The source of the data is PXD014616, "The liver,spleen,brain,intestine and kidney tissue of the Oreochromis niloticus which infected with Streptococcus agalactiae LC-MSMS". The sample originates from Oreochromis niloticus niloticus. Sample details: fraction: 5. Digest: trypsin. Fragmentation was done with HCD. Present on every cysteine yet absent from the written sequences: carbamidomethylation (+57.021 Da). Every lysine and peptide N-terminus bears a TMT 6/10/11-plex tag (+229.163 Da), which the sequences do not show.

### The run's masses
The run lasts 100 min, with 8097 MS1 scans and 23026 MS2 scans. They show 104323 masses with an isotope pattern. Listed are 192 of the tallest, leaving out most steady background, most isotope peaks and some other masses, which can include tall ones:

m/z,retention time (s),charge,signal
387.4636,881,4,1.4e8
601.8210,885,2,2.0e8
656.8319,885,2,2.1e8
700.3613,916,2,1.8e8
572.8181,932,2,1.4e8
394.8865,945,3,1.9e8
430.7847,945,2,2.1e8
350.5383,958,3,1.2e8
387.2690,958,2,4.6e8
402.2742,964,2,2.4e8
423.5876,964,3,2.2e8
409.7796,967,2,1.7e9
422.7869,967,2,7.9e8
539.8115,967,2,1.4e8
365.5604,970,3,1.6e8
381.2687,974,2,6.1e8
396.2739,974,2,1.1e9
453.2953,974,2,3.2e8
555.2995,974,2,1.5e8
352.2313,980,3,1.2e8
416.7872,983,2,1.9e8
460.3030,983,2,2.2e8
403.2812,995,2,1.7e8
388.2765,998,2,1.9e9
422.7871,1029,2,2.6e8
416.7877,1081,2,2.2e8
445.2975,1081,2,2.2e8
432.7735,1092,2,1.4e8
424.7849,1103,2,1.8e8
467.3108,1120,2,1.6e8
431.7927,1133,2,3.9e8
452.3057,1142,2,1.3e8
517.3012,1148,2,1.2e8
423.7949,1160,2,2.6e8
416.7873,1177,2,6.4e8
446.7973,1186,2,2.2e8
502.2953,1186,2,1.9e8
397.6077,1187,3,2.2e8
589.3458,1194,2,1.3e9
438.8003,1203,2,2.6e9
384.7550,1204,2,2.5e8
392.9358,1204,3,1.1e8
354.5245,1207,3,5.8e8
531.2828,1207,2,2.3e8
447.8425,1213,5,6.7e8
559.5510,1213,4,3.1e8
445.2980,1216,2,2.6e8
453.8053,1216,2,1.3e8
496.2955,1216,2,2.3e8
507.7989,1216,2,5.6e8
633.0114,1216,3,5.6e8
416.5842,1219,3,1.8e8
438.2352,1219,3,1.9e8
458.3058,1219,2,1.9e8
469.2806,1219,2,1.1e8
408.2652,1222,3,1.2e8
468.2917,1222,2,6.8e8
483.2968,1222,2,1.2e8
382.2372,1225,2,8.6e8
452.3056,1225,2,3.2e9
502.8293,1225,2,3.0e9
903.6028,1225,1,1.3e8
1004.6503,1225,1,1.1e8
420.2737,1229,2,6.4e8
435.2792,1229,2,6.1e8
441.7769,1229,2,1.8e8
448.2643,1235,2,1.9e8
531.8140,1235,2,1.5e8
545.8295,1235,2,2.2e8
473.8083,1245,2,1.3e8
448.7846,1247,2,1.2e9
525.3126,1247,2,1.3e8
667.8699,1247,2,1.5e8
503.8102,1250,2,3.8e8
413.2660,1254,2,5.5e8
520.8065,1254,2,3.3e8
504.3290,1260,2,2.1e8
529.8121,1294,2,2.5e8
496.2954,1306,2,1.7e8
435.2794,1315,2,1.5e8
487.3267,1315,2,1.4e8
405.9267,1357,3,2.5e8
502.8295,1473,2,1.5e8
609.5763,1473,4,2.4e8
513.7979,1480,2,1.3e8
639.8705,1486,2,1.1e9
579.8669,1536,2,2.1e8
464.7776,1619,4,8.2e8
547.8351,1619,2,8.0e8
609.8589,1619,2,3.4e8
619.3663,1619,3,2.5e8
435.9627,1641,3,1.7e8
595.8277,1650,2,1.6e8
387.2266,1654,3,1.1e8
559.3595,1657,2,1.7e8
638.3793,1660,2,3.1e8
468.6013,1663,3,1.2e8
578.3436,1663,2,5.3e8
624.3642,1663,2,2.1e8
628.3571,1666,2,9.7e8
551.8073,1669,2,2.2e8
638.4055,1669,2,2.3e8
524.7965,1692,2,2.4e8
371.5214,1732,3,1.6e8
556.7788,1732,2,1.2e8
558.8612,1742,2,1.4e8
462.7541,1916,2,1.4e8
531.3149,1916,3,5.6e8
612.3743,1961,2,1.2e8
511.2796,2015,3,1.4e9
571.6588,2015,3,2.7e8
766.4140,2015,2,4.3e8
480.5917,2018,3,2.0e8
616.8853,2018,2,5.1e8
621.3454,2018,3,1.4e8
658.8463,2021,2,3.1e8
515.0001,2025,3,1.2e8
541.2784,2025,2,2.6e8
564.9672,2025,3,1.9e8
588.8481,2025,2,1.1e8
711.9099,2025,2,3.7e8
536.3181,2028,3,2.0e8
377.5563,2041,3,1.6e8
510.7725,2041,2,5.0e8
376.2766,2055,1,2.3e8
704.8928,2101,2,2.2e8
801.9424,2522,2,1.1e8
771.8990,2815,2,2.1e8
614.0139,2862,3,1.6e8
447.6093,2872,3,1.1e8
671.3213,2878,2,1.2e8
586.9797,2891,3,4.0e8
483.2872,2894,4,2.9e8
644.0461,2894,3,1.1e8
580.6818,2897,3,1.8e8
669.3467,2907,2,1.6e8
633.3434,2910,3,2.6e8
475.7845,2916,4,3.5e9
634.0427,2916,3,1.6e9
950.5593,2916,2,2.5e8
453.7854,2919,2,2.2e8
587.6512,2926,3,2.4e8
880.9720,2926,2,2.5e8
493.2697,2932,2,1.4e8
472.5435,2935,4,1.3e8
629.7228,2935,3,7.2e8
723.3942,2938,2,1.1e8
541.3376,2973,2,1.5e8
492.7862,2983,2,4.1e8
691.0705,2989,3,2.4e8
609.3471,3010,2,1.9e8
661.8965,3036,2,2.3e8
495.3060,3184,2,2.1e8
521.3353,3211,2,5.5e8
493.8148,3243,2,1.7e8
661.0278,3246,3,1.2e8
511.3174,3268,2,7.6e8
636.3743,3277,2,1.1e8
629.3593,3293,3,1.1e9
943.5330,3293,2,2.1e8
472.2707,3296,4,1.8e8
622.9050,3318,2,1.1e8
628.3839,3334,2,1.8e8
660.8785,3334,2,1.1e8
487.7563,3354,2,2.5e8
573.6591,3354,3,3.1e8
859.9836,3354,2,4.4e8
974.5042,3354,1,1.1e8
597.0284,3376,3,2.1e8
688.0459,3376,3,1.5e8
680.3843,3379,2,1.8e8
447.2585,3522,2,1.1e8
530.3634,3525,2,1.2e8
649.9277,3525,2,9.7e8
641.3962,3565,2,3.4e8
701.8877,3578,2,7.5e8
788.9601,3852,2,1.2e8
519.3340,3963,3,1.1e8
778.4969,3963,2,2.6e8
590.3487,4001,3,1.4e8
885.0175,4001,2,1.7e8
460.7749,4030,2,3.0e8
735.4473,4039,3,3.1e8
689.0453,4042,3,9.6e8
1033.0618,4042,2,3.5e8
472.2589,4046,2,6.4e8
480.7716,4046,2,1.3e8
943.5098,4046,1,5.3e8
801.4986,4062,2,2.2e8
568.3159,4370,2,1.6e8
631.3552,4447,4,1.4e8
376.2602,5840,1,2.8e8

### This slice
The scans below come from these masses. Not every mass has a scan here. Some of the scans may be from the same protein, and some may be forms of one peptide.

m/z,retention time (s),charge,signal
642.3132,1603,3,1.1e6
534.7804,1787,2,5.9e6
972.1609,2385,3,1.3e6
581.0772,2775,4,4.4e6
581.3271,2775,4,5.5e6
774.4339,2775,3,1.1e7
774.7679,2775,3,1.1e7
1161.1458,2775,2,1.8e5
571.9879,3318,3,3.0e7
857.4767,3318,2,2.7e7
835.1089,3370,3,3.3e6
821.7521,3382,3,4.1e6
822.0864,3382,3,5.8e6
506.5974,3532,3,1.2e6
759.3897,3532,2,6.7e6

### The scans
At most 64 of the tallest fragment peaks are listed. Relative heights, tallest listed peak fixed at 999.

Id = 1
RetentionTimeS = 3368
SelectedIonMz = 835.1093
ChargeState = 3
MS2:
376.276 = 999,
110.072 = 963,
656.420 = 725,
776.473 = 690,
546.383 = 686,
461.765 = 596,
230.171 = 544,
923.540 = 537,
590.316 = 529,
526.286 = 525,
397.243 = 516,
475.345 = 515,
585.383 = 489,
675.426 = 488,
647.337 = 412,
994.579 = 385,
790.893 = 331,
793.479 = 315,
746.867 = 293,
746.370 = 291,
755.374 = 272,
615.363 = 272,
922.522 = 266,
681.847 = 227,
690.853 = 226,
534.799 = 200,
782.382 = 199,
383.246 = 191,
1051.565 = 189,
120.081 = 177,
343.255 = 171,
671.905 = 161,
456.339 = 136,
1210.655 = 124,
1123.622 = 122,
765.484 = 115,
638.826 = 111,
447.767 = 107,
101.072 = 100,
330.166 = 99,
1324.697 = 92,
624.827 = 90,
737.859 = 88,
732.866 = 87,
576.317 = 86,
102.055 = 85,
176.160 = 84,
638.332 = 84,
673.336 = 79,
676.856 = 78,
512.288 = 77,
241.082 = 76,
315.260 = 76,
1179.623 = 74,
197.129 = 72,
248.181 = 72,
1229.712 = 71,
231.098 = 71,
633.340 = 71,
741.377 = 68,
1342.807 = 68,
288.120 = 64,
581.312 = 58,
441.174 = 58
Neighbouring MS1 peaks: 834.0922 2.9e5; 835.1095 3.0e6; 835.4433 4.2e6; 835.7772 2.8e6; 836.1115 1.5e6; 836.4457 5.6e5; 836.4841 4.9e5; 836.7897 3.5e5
Assignment: LLEAHEEQNSEAFTEAVK [99%]
Protein: Beta-soluble NSF attachment protein (napba, I3IYU1)
Peak identities:
  376.276 y1
  110.072 imm(H)
  656.420 b4
  776.473 y5
  546.383 y3
  461.765 b6^2
  230.171 intact tag
  923.540 y6
  590.316 b8^2
  526.286 b7^2
  397.243 b5^2
  475.345 y2
  585.383 b3
  675.426 y4
  647.337 b9^2
  994.579 y7
  790.893 b12^2
  793.479 b5
  746.867 b11-NH3^2
  746.370 b11-H2O^2
  755.374 b11^2
  922.522 b6
  681.847 b10-H2O^2
  690.853 b10^2
  782.382 b12-NH3^2
  1051.565 b7
  120.081 imm(F)
  343.255 b1
  456.339 b2
  1210.655 y9
  1123.622 y8
  765.484 a5
  638.826 b9-NH3^2
  101.072 imm(Q)
  1324.697 y10
  102.055 imm(E)
  638.332 b9-H2O^2
  315.260 a1
  1179.623 b8
  231.098 internal TE
  288.120 internal SEA
  581.312 b8-H2O^2

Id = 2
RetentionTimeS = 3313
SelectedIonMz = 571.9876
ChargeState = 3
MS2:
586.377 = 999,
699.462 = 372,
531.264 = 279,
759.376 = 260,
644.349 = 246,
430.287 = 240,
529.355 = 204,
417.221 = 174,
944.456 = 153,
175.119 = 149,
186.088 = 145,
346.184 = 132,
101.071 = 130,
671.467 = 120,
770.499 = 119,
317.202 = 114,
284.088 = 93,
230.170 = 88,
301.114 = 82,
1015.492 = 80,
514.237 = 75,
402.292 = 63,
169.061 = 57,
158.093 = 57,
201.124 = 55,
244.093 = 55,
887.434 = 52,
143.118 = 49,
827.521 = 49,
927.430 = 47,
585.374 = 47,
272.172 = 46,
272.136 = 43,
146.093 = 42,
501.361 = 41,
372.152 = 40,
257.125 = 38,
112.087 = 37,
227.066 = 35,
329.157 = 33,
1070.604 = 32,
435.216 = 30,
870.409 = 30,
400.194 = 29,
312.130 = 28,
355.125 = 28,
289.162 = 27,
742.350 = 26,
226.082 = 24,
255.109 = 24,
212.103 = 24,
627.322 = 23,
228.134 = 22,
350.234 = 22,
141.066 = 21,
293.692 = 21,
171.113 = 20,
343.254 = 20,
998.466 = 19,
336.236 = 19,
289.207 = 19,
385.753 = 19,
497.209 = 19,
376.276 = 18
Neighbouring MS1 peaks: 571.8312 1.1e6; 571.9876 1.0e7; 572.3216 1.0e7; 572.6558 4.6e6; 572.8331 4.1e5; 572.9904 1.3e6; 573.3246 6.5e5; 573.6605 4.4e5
Assignment: SLVGIAGQDLNAGNR [99%]
Protein: Lymphocyte cytosolic protein 1 (L-plastin) (LCP1, A0A669DPK6)
Peak identities:
  586.377 b4
  699.462 b5
  531.264 y5
  759.376 y7
  644.349 y6
  430.287 b2
  529.355 b3
  417.221 y4
  944.456 y9
  175.119 y1
  186.088 internal GQ
  346.184 y3
  101.071 imm(Q)
  671.467 a5
  770.499 b6
  317.202 b1
  230.170 intact tag
  301.114 internal GQD
  1015.492 y10
  514.237 y5-NH3
  402.292 a2
  158.093 y1-NH3
  244.093 internal QD
  887.434 y8
  143.118 internal GI-CO
  827.521 b7
  927.430 y9-NH3
  272.136 y2-NH3
  501.361 a3
  372.152 internal AGQD
  257.125 internal AGQ
  112.087 imm(R-NH3)
  329.157 y3-NH3
  1070.604 b9
  435.216 y8-H2O^2
  870.409 y8-NH3
  400.194 y4-NH3
  289.162 y2
  742.350 y7-NH3
  627.322 y6-NH3
  228.134 internal LN
  171.113 internal GI
  998.466 y10-NH3
  289.207 a1

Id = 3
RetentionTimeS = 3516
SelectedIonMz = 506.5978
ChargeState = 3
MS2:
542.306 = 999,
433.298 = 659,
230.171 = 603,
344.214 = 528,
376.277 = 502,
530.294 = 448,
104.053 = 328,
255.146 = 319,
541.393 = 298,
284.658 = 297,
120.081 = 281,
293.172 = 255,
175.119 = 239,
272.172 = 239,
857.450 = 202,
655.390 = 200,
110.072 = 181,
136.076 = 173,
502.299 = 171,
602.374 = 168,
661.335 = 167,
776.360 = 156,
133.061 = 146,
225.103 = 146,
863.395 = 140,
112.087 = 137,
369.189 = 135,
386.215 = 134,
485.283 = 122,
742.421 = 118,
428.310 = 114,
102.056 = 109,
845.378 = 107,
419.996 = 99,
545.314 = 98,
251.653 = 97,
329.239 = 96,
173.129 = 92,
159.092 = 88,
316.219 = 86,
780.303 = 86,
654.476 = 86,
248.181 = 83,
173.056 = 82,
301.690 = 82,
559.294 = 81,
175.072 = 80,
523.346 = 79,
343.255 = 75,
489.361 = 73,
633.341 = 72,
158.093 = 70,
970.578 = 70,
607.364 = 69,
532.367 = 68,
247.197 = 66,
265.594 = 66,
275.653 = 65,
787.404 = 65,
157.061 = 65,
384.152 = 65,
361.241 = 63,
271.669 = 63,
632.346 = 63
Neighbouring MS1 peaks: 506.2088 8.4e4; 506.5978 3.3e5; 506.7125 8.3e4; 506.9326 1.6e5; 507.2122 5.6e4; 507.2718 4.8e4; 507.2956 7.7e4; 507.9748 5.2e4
Assignment: NWMN(+0.98)SLGVNPR [99%]
Protein: Lymphocyte cytosolic protein 1 (L-plastin) (LCP1, A0A669DPK6)
Peak identities:
  542.306 y5
  230.171 intact tag
  344.214 b1
  530.294 b2
  104.053 imm(M)
  255.146 y2-NH3
  175.119 y1
  272.172 y2
  857.450 y8
  655.390 y6
  502.299 a2
  661.335 b3
  776.360 b4
  863.395 b5
  112.087 imm(R-NH3)
  369.189 y3-NH3
  386.215 y3
  485.283 y4
  742.421 y7
  845.378 b5-H2O
  159.092 imm(W)
  316.219 a1
  633.341 a3
  158.093 y1-NH3

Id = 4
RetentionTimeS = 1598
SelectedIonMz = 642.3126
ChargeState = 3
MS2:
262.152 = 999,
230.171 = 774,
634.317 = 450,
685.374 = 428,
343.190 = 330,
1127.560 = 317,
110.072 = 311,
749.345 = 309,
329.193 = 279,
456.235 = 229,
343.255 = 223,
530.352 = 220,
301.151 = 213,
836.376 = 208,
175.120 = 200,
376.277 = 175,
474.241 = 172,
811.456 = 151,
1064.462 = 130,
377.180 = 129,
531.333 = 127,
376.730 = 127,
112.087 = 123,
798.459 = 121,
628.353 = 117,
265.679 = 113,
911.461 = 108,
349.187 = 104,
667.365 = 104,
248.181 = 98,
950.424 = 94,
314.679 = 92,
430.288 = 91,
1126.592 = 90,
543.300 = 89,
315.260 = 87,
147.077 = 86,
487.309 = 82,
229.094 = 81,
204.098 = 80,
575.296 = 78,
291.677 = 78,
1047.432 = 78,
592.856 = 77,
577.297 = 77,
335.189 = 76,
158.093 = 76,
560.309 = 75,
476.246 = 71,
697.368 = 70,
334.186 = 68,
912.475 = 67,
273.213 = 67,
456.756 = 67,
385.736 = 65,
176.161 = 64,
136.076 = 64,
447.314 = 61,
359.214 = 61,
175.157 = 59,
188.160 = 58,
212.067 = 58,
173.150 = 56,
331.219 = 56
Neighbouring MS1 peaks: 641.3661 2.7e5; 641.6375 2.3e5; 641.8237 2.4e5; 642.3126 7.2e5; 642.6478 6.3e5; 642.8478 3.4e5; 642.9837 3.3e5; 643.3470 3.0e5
Assignment: ISM(+15.99)NGINNSN(+0.98)GTVDSR [99%]
Protein: Ubiquitin-conjugating enzyme E2 variant 2 (UBE2V2, A0A669B509)
Peak identities:
  262.152 y2
  230.171 intact tag
  634.317 y6
  749.345 y7
  343.255 b1
  836.376 y8
  175.120 y1
  1064.462 y10
  377.180 y3
  112.087 imm(R-NH3)
  950.424 y9
  430.288 b2
  315.260 a1
  1047.432 y10-NH3
  577.297 y5
  158.093 y1-NH3
  476.246 y4

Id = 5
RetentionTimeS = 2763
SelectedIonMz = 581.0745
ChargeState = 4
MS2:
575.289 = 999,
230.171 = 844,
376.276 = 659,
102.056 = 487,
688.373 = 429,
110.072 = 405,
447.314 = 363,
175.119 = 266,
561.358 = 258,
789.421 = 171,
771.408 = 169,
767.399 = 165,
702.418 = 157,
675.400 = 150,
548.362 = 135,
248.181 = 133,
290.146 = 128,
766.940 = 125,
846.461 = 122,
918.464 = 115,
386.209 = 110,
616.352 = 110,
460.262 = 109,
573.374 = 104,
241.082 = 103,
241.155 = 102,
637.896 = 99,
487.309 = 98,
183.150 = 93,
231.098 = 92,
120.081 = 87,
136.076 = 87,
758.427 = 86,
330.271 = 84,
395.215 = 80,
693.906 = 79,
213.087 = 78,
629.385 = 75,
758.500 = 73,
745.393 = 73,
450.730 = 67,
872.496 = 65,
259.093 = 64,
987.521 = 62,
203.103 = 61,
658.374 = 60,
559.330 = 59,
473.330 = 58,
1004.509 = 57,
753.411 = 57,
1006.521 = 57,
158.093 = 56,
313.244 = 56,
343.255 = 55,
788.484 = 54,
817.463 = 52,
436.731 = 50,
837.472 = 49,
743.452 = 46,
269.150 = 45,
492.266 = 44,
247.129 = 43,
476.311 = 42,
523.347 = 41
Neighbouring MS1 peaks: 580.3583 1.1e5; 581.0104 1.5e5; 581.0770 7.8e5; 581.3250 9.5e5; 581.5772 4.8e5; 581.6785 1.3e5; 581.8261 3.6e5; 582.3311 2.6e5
Assignment: TEDLTEEEKLNNAK [99%]
Protein: Lymphocyte cytosolic protein 1 (L-plastin) (LCP1, A0A669DPK6)
Peak identities:
  575.289 b3
  230.171 intact tag
  376.276 y1
  102.056 imm(E)
  688.373 b4
  447.314 y2
  561.358 y3
  789.421 b5
  771.408 b5-H2O
  702.418 y8^2
  675.400 y4
  766.940 y9^2
  918.464 b6
  616.352 internal EEK
  460.262 b2
  573.374 y6^2
  241.082 internal EE-H2O
  637.896 y7^2
  487.309 internal EK
  231.098 internal TE
  758.427 y9-NH3^2
  693.906 y8-NH3^2
  213.087 internal TE-H2O
  629.385 y7-NH3^2
  745.393 internal EEEK
  259.093 internal EE
  987.521 y13-NH3^2
  203.103 internal TE-CO
  658.374 y4-NH3
  788.484 y5
  817.463 y10^2

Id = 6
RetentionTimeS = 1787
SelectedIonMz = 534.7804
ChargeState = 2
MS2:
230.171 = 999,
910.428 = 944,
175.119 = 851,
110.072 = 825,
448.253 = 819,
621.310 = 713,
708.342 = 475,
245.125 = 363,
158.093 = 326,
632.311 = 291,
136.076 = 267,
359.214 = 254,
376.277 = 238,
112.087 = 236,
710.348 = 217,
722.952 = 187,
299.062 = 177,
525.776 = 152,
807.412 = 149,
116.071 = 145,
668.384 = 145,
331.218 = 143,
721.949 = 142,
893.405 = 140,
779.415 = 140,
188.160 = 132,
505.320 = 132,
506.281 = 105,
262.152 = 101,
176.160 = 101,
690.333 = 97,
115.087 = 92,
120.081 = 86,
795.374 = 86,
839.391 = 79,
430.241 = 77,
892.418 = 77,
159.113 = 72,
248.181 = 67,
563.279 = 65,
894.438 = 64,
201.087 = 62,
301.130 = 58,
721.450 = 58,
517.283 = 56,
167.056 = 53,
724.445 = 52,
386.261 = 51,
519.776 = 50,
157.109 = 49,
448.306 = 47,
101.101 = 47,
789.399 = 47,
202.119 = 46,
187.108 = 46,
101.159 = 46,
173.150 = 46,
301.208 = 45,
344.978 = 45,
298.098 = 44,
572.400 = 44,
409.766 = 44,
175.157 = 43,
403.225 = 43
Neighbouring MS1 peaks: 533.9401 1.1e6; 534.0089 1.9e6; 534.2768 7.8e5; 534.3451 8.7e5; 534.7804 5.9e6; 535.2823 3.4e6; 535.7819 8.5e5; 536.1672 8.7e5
Assignment: EFDSVSR [99%]
Protein: Beta-soluble NSF attachment protein (napba, I3IYU1)
Peak identities:
  230.171 intact tag
  175.119 y1
  448.253 y4
  621.310 b3
  708.342 b4
  245.125 y2-NH3
  158.093 y1-NH3
  359.214 b1
  112.087 imm(R-NH3)
  710.348 y6
  525.776 precursor-H2O^2
  807.412 b5
  331.218 a1
  779.415 a5
  506.281 b2
  262.152 y2
  690.333 b4-H2O
  120.081 imm(F)
  430.241 y4-H2O
  159.113 internal SV-CO
  563.279 y5
  894.438 b6
  157.109 y1-H2O
  789.399 b5-H2O
  187.108 internal SV

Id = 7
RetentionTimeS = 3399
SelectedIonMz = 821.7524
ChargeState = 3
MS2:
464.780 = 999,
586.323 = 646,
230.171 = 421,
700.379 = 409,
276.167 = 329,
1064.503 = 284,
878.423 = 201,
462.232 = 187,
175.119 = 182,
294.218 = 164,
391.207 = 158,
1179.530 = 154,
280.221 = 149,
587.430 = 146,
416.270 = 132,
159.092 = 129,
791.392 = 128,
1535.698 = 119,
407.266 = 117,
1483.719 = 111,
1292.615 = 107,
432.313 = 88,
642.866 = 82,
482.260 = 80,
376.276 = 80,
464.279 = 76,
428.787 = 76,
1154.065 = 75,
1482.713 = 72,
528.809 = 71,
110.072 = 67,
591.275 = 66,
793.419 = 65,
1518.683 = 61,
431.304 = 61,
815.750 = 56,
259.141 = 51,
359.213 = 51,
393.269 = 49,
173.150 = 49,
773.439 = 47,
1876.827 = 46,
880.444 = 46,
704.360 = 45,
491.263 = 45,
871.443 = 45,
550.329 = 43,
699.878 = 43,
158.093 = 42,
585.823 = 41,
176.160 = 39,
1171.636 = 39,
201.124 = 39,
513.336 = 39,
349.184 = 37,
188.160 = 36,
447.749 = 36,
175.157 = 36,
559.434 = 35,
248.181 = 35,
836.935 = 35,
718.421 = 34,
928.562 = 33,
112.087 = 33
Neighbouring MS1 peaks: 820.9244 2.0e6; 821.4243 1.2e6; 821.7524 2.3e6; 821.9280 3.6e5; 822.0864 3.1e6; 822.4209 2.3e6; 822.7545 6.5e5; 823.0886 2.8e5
Assignment: KPEN(+0.98)QDIDWSSIEGETR [99%]
Protein: Lymphocyte cytosolic protein 1 (L-plastin) (LCP1, A0A669DPK6)
Peak identities:
  464.780 b4^2
  586.323 b6^2
  230.171 intact tag
  700.379 b8^2
  276.167 y2
  1064.503 y9
  878.423 y8
  462.232 y4
  175.119 y1
  294.218 b1^2
  1179.530 y10
  587.430 b1
  159.092 imm(W)
  791.392 y7
  1535.698 y13
  407.266 b3^2
  1292.615 y11
  642.866 b7^2
  528.809 b5^2
  591.275 y5
  793.419 b9^2
  1518.683 y13-NH3
  815.750 precursor-H2O^3
  259.141 y2-NH3
  1876.827 y16
  880.444 b11^2
  704.360 y6
  871.443 b11-H2O^2
  158.093 y1-NH3
  1171.636 b6
  201.124 internal SI
  559.434 a1
  836.935 b10^2
  112.087 imm(R-NH3)

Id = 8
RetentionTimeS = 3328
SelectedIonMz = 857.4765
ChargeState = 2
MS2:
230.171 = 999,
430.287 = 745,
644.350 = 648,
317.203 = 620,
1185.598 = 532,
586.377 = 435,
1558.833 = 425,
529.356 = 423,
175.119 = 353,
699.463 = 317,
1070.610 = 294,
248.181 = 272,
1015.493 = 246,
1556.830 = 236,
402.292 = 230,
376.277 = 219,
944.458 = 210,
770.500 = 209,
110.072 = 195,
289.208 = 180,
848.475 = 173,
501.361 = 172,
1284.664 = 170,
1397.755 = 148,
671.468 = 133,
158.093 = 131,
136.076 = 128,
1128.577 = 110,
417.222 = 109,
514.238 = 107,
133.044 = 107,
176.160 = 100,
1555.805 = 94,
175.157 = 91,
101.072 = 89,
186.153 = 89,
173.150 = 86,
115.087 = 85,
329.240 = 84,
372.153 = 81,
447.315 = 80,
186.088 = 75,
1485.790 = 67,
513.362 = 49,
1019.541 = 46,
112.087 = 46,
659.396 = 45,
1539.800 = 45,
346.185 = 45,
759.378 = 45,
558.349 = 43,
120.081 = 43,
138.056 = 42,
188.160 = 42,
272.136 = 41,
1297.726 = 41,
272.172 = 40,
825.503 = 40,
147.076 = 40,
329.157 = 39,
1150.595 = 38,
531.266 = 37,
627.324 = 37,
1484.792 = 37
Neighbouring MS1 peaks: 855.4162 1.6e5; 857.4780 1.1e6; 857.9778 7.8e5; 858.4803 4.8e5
The same neutral mass as scan 2, at another charge and at about the same time. The peaks in common include that scan's y1, y3, y4, y5, y6, y7, y9 and y10.
Assignment: SLVGIAGQDLNAGNR [99%]
Protein: Lymphocyte cytosolic protein 1 (L-plastin) (LCP1, A0A669DPK6)
Peak identities:
  230.171 intact tag
  430.287 b2
  644.350 y6
  317.203 b1
  1185.598 y12
  586.377 b4
  529.356 b3
  175.119 y1
  699.463 b5
  1070.610 b9
  1015.493 y10
  402.292 a2
  944.458 y9
  770.500 b6
  289.208 a1
  848.475 precursor-H2O^2
  501.361 a3
  1284.664 y13
  1397.755 y14
  671.468 a5
  158.093 y1-NH3
  1128.577 y11
  417.222 y4
  514.238 y5-NH3
  101.072 imm(Q)
  372.153 internal AGQD
  186.088 internal GQ
  112.087 imm(R-NH3)
  346.185 y3
  759.378 y7
  272.136 y2-NH3
  1297.726 b11
  329.157 y3-NH3
  531.266 y5
  627.324 y6-NH3

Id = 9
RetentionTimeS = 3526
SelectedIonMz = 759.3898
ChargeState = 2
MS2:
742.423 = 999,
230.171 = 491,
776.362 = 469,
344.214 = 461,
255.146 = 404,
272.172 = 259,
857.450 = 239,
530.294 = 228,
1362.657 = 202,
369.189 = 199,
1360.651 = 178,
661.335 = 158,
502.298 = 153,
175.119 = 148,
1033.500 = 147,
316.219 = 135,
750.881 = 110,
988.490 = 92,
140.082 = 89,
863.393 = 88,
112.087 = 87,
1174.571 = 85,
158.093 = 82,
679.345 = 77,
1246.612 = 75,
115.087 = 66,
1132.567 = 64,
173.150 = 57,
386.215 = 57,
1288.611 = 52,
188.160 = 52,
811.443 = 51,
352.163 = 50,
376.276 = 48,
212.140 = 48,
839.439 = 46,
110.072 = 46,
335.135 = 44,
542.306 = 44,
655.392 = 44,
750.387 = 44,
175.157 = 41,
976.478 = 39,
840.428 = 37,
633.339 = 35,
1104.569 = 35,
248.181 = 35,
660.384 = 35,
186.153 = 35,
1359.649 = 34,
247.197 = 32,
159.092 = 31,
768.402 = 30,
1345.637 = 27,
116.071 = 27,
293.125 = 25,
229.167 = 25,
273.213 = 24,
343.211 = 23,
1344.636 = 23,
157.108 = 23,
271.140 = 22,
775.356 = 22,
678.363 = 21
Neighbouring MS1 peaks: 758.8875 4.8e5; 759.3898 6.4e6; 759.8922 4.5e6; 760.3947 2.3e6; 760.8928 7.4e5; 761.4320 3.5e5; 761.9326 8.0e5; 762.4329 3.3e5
Same neutral mass as scan 3, in a different charge state and at about the same time. Recurring here: scan 3's b5, y1, y2, y3, y5, y6, y7 and y8.
Assignment: NWMN(+0.98)SLGVNPR [99%]
Protein: Lymphocyte cytosolic protein 1 (L-plastin) (LCP1, A0A669DPK6)
Peak identities:
  742.423 y7
  230.171 intact tag
  776.362 b4
  344.214 b1
  255.146 y2-NH3
  272.172 y2
  857.450 y8
  530.294 b2
  369.189 y3-NH3
  661.335 b3
  502.298 a2
  175.119 y1
  1033.500 b7
  316.219 a1
  750.881 precursor-NH3^2
  988.490 y9
  863.393 b5
  112.087 imm(R-NH3)
  1174.571 y10
  158.093 y1-NH3
  1246.612 b9
  1132.567 b8
  386.215 y3
  839.439 y8-H2O
  542.306 y5
  655.392 y6
  750.387 precursor-H2O^2
  976.478 b6
  840.428 y8-NH3
  633.339 a3
  1104.569 a8
  159.092 imm(W)
  157.108 y1-H2O
  271.140 internal GVN

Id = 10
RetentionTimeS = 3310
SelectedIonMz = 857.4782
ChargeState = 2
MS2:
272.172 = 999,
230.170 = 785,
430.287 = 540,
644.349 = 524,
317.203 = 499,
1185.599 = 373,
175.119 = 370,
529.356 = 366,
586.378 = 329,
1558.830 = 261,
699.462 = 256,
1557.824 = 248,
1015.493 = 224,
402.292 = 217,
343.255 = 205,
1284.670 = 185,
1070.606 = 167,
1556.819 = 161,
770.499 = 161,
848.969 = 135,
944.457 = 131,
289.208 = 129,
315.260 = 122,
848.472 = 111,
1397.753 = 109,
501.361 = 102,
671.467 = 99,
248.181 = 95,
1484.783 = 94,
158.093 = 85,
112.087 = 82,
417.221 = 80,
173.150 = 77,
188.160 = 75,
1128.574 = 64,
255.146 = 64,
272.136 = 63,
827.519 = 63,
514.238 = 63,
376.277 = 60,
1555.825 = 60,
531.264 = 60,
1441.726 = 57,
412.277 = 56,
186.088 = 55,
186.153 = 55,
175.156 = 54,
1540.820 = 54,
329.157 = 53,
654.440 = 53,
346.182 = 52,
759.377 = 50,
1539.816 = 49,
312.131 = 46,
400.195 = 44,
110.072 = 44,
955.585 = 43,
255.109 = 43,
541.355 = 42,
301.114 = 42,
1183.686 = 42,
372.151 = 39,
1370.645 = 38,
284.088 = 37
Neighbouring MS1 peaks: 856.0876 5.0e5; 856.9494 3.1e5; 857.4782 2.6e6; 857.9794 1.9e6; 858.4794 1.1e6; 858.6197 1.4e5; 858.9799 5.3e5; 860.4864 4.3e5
Same neutral mass as scan 2, at another charge and at about the same time. The peaks in common include that scan's y1, y3, y4, y5, y6, y7, y9 and y10.
Assignment: SLVGIAGQDLNAGNR [99%]
Protein: Lymphocyte cytosolic protein 1 (L-plastin) (LCP1, A0A669DPK6)
Peak identities:
  230.170 intact tag
  430.287 b2
  644.349 y6
  317.203 b1
  1185.599 y12
  175.119 y1
  529.356 b3
  586.378 b4
  699.462 b5
  1015.493 y10
  402.292 a2
  1284.670 y13
  1070.606 b9
  770.499 b6
  848.969 precursor-NH3^2
  944.457 y9
  289.208 a1
  848.472 precursor-H2O^2
  1397.753 y14
  501.361 a3
  671.467 a5
  158.093 y1-NH3
  112.087 imm(R-NH3)
  417.221 y4
  1128.574 y11
  272.136 y2-NH3
  827.519 b7
  514.238 y5-NH3
  531.264 y5
  412.277 b2-H2O
  186.088 internal GQ
  329.157 y3-NH3
  346.182 y3
  759.377 y7
  400.195 y4-NH3
  955.585 b8
  301.114 internal GQD
  1183.686 b10
  372.151 internal AGQD

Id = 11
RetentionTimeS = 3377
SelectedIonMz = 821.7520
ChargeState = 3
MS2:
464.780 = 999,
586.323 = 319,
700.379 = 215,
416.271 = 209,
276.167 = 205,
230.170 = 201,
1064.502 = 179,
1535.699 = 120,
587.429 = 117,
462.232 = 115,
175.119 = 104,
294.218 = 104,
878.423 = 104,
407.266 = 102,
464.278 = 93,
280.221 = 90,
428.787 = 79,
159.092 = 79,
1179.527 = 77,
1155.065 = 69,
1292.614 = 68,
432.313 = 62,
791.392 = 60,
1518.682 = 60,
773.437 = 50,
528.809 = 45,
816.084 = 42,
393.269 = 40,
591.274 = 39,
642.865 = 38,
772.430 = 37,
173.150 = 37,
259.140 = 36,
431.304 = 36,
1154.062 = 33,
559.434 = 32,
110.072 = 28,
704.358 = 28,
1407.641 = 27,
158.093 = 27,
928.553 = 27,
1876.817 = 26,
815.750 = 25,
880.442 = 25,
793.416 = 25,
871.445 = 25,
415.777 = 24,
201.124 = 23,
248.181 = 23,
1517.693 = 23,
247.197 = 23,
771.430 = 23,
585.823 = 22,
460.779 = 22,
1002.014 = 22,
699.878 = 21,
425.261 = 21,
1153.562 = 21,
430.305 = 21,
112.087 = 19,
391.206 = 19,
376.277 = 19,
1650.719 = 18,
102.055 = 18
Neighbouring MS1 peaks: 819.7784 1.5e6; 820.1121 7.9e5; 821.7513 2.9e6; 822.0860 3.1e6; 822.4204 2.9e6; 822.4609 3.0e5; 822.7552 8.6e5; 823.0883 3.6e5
Same precursor as scan 7 and at about the same time. Shared peaks include scan 7's y6, y7, y8, y9, y10, y11, y13 and y16.
Assignment: KPEN(+0.98)QDIDWSSIEGETR [99%]
Protein: Lymphocyte cytosolic protein 1 (L-plastin) (LCP1, A0A669DPK6)
Peak identities:
  464.780 b4^2
  586.323 b6^2
  700.379 b8^2
  276.167 y2
  230.170 intact tag
  1064.502 y9
  1535.699 y13
  587.429 b1
  462.232 y4
  175.119 y1
  294.218 b1^2
  878.423 y8
  407.266 b3^2
  159.092 imm(W)
  1179.527 y10
  1292.614 y11
  791.392 y7
  1518.682 y13-NH3
  528.809 b5^2
  816.084 precursor-NH3^3
  591.274 y5
  642.865 b7^2
  259.140 y2-NH3
  559.434 a1
  704.358 y6
  1407.641 y12
  158.093 y1-NH3
  928.553 b4
  1876.817 y16
  815.750 precursor-H2O^3
  880.442 b11^2
  793.416 b9^2
  871.445 b11-H2O^2
  201.124 internal SI
  1517.693 y13-H2O
  112.087 imm(R-NH3)
  1650.719 y14
  102.055 imm(E)

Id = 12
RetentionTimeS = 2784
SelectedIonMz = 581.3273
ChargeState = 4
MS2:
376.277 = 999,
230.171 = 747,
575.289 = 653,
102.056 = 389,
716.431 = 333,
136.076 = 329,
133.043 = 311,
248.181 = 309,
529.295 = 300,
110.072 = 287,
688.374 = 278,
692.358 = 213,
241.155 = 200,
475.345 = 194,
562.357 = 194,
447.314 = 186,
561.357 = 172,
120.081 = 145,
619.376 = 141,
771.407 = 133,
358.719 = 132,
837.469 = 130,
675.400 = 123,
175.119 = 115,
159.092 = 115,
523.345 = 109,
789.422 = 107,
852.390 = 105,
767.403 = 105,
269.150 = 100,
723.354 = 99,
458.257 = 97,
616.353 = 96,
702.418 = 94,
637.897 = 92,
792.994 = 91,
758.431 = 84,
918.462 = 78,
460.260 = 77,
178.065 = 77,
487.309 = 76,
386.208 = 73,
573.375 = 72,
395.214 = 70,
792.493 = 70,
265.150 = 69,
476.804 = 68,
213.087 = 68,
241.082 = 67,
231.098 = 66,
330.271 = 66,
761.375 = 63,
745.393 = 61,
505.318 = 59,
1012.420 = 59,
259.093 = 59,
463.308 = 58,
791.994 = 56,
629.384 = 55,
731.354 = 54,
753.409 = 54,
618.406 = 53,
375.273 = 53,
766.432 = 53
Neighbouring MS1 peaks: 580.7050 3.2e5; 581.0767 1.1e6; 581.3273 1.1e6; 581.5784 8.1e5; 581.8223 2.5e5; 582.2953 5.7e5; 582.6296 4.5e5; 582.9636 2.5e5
Assignment: TEDLTEEEKLNNAK via the M+1 peak [99%]
Protein: Lymphocyte cytosolic protein 1 (L-plastin) (LCP1, A0A669DPK6)
Peak identities:
  376.277 y1
  230.171 intact tag
  575.289 b3
  102.056 imm(E)
  688.374 b4
  562.357 y3+i
  447.314 y2
  561.357 y3
  771.407 b5-H2O
  675.400 y4
  789.422 b5
  767.403 b9^2
  616.353 internal EEK
  702.418 y8^2
  637.897 y7^2
  758.431 y9-NH3^2
  918.462 b6
  460.260 b2
  573.375 y6^2
  745.393 internal EEEK
  629.384 y7-NH3^2

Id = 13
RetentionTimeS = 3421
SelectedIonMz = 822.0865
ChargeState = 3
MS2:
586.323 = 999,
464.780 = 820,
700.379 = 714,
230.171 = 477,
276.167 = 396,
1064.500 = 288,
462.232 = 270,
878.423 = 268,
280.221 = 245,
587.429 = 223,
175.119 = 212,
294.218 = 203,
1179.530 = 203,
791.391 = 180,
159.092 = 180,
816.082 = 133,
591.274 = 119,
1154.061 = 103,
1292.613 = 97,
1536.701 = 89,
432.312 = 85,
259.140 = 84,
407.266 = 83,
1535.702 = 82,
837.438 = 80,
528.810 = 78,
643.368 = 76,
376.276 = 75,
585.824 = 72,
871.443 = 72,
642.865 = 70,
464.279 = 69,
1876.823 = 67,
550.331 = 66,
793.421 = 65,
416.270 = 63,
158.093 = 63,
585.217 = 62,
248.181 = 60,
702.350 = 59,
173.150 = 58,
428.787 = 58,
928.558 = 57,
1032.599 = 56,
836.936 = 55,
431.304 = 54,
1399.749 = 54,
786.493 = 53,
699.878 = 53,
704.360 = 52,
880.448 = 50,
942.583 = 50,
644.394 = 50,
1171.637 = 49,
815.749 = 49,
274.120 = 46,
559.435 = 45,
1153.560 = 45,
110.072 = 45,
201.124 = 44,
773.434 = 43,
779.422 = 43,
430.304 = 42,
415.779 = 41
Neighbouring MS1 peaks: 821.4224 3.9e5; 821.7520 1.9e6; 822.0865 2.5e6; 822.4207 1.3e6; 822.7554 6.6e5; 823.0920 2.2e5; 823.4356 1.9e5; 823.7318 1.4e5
Assignment: KPEN(+0.98)QDIDWSSIEGETR via the M+1 peak [90%]
Protein: Lymphocyte cytosolic protein 1 (L-plastin) (LCP1, A0A669DPK6)
Peak identities:
  586.323 b6^2
  464.780 b4^2
  700.379 b8^2
  230.171 intact tag
  276.167 y2
  1064.500 y9
  462.232 y4
  878.423 y8
  587.429 b1
  175.119 y1
  294.218 b1^2
  1179.530 y10
  791.391 y7
  159.092 imm(W)
  816.082 precursor-NH3^3
  591.274 y5
  1292.613 y11
  1536.701 y13+i
  259.140 y2-NH3
  407.266 b3^2
  1535.702 y13
  837.438 b10^2+i
  528.810 b5^2
  643.368 b7^2+i
  871.443 b11-H2O^2
  642.865 b7^2
  1876.823 y16
  793.421 b9^2
  158.093 y1-NH3
  585.217 internal PEN(+0.98)QD
  928.558 b4
  836.936 b10^2
  1399.749 b8
  704.360 y6
  880.448 b11^2
  1171.637 b6
  815.749 precursor-H2O^3
  274.120 internal WS
  559.435 a1
  201.124 internal SI

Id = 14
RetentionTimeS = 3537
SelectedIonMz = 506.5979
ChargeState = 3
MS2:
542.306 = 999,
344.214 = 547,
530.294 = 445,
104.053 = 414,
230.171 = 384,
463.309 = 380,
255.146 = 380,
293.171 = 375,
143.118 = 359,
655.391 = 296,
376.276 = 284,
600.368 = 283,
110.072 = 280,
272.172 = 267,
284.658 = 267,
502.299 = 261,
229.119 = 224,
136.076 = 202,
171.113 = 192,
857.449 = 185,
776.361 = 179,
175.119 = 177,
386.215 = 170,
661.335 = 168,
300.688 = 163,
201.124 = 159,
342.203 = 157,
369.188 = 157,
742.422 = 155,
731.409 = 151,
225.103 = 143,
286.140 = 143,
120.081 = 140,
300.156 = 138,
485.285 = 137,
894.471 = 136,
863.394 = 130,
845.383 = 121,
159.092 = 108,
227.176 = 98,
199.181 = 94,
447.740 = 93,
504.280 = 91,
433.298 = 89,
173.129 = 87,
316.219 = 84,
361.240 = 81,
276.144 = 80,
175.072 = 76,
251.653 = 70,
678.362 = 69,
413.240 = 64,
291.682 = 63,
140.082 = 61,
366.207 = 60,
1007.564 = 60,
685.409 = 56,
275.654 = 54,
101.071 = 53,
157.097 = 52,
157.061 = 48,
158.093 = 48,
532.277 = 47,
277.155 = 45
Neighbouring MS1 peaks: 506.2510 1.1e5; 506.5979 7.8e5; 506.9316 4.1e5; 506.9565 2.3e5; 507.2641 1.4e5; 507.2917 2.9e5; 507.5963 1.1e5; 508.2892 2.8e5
Same precursor as scan 3 and at about the same time. The peaks in common include scan 3's y1, y2, y3, y4, y5, y6, y7 and y8.
Assignment: NWMN(+0.98)SLGVNPR [99%]
Protein: Lymphocyte cytosolic protein 1 (L-plastin) (LCP1, A0A669DPK6)
Peak identities:
  542.306 y5
  344.214 b1
  530.294 b2
  104.053 imm(M)
  230.171 intact tag
  255.146 y2-NH3
  143.118 internal LG-CO
  655.391 y6
  272.172 y2
  502.299 a2
  171.113 internal LG
  857.449 y8
  776.361 b4
  175.119 y1
  386.215 y3
  661.335 b3
  201.124 internal SL
  369.188 y3-NH3
  742.422 y7
  485.285 y4
  863.394 b5
  845.383 b5-H2O
  159.092 imm(W)
  173.129 internal SL-CO
  316.219 a1
  157.097 internal GV
  158.093 y1-NH3

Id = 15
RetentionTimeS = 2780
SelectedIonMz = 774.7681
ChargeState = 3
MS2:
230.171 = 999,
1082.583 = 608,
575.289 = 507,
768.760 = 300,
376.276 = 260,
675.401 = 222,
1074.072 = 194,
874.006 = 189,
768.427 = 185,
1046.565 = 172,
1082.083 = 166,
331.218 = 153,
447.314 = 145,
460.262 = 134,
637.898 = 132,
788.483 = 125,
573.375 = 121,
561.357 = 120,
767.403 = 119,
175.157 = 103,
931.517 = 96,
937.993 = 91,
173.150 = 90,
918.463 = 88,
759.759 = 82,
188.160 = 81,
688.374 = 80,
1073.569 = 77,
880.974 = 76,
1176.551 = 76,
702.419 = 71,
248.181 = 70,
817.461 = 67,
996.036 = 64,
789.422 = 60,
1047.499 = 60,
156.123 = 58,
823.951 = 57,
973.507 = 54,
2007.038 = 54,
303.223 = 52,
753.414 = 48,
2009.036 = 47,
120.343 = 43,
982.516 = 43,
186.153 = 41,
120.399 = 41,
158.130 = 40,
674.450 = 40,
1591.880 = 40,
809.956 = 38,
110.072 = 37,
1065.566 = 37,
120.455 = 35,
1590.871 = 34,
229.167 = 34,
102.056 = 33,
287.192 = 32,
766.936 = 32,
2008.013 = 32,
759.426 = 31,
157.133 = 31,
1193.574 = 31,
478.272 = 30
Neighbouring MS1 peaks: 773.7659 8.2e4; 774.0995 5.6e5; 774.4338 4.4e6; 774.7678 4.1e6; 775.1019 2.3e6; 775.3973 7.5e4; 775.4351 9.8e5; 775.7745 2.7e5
Assignment: TEDLTEEEKLNNAK via the M+1 peak [99%]
Protein: Lymphocyte cytosolic protein 1 (L-plastin) (LCP1, A0A669DPK6)
Peak identities:
  230.171 intact tag
  575.289 b3
  768.760 precursor-NH3^3
  376.276 y1
  675.401 y4
  874.006 y11^2
  768.427 precursor-H2O^3
  331.218 b1
  447.314 y2
  460.262 b2
  637.898 y7^2
  788.483 y5
  573.375 y6^2
  561.357 y3
  767.403 b9^2
  931.517 y12^2
  937.993 b12^2
  918.463 b6
  688.374 b4
  880.974 b11^2
  1176.551 b8
  702.419 y8^2
  817.461 y10^2
  996.036 y13^2
  789.422 b5
  1047.499 b7
  823.951 b10^2
  973.507 b13^2
  303.223 a1
  102.056 imm(E)
  766.936 y9^2

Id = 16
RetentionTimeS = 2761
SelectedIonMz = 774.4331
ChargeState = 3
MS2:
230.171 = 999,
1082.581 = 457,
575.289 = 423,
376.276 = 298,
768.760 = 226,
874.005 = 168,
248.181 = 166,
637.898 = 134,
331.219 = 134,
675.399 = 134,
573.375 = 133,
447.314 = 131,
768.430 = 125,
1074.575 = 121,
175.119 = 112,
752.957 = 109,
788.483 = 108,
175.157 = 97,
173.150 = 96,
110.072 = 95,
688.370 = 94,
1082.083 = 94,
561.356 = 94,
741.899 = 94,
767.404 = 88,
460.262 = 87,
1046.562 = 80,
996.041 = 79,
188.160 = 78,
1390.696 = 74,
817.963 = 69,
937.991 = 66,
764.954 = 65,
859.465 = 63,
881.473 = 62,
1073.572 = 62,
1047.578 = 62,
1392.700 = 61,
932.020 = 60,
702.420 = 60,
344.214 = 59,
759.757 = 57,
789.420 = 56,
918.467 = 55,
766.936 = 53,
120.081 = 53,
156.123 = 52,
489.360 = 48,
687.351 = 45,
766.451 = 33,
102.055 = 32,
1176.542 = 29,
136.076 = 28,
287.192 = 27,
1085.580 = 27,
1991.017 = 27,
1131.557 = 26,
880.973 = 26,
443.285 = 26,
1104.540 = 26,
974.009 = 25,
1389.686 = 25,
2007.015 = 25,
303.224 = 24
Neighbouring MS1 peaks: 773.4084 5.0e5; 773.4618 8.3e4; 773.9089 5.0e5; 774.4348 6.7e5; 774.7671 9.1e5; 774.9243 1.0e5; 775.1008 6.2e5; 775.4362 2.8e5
Same neutral mass as scan 5, in a different charge state and at about the same time. The peaks in common include that scan's y2, y3, y4, y5, y6^2, y7^2, y8^2 and y9^2.
Assignment: TEDLTEEEKLNNAK [99%]
Protein: Lymphocyte cytosolic protein 1 (L-plastin) (LCP1, A0A669DPK6)
Peak identities:
  230.171 intact tag
  575.289 b3
  376.276 y1
  768.760 precursor-NH3^3
  874.005 y11^2
  637.898 y7^2
  331.219 b1
  675.399 y4
  573.375 y6^2
  447.314 y2
  768.430 precursor-H2O^3
  788.483 y5
  688.370 b4
  561.356 y3
  767.404 b9^2
  460.262 b2
  996.041 y13^2
  937.991 b12^2
  702.420 y8^2
  789.420 b5
  918.467 b6
  766.936 y9^2
  102.055 imm(E)
  1176.542 b8
  880.973 b11^2
  303.224 a1

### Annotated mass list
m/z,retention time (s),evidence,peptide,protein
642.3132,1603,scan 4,ISM(+15.99)NGINNSN(+0.98)GTVDSR,UBE2V2
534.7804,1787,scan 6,EFDSVSR,napba
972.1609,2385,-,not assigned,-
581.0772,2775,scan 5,TEDLTEEEKLNNAK,LCP1
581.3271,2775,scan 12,TEDLTEEEKLNNAK via the M+1 peak,LCP1
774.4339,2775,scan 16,TEDLTEEEKLNNAK,LCP1
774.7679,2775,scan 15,TEDLTEEEKLNNAK via the M+1 peak,LCP1
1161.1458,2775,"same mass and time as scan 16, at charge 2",TEDLTEEEKLNNAK,LCP1
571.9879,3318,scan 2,SLVGIAGQDLNAGNR,LCP1
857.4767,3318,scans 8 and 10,SLVGIAGQDLNAGNR,LCP1
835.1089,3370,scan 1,LLEAHEEQNSEAFTEAVK,napba
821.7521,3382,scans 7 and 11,KPEN(+0.98)QDIDWSSIEGETR,LCP1
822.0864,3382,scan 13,KPEN(+0.98)QDIDWSSIEGETR via the M+1 peak,LCP1
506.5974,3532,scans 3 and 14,NWMN(+0.98)SLGVNPR,LCP1
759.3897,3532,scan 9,NWMN(+0.98)SLGVNPR,LCP1

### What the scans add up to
- Scans 1 and 6: 2 peptides of Beta-soluble NSF attachment protein (napba, I3IYU1). These scans cover residues 249-273 of its 297 residues.
- Scans 2, 3, 5, 7, 8, 9, 10, 11, 12, 13, 14, 15 and 16: 4 peptides of Lymphocyte cytosolic protein 1 (L-plastin) (LCP1, A0A669DPK6). These scans cover residues 385-401, 408-418, 480-494 and 576-589 of its 631 residues.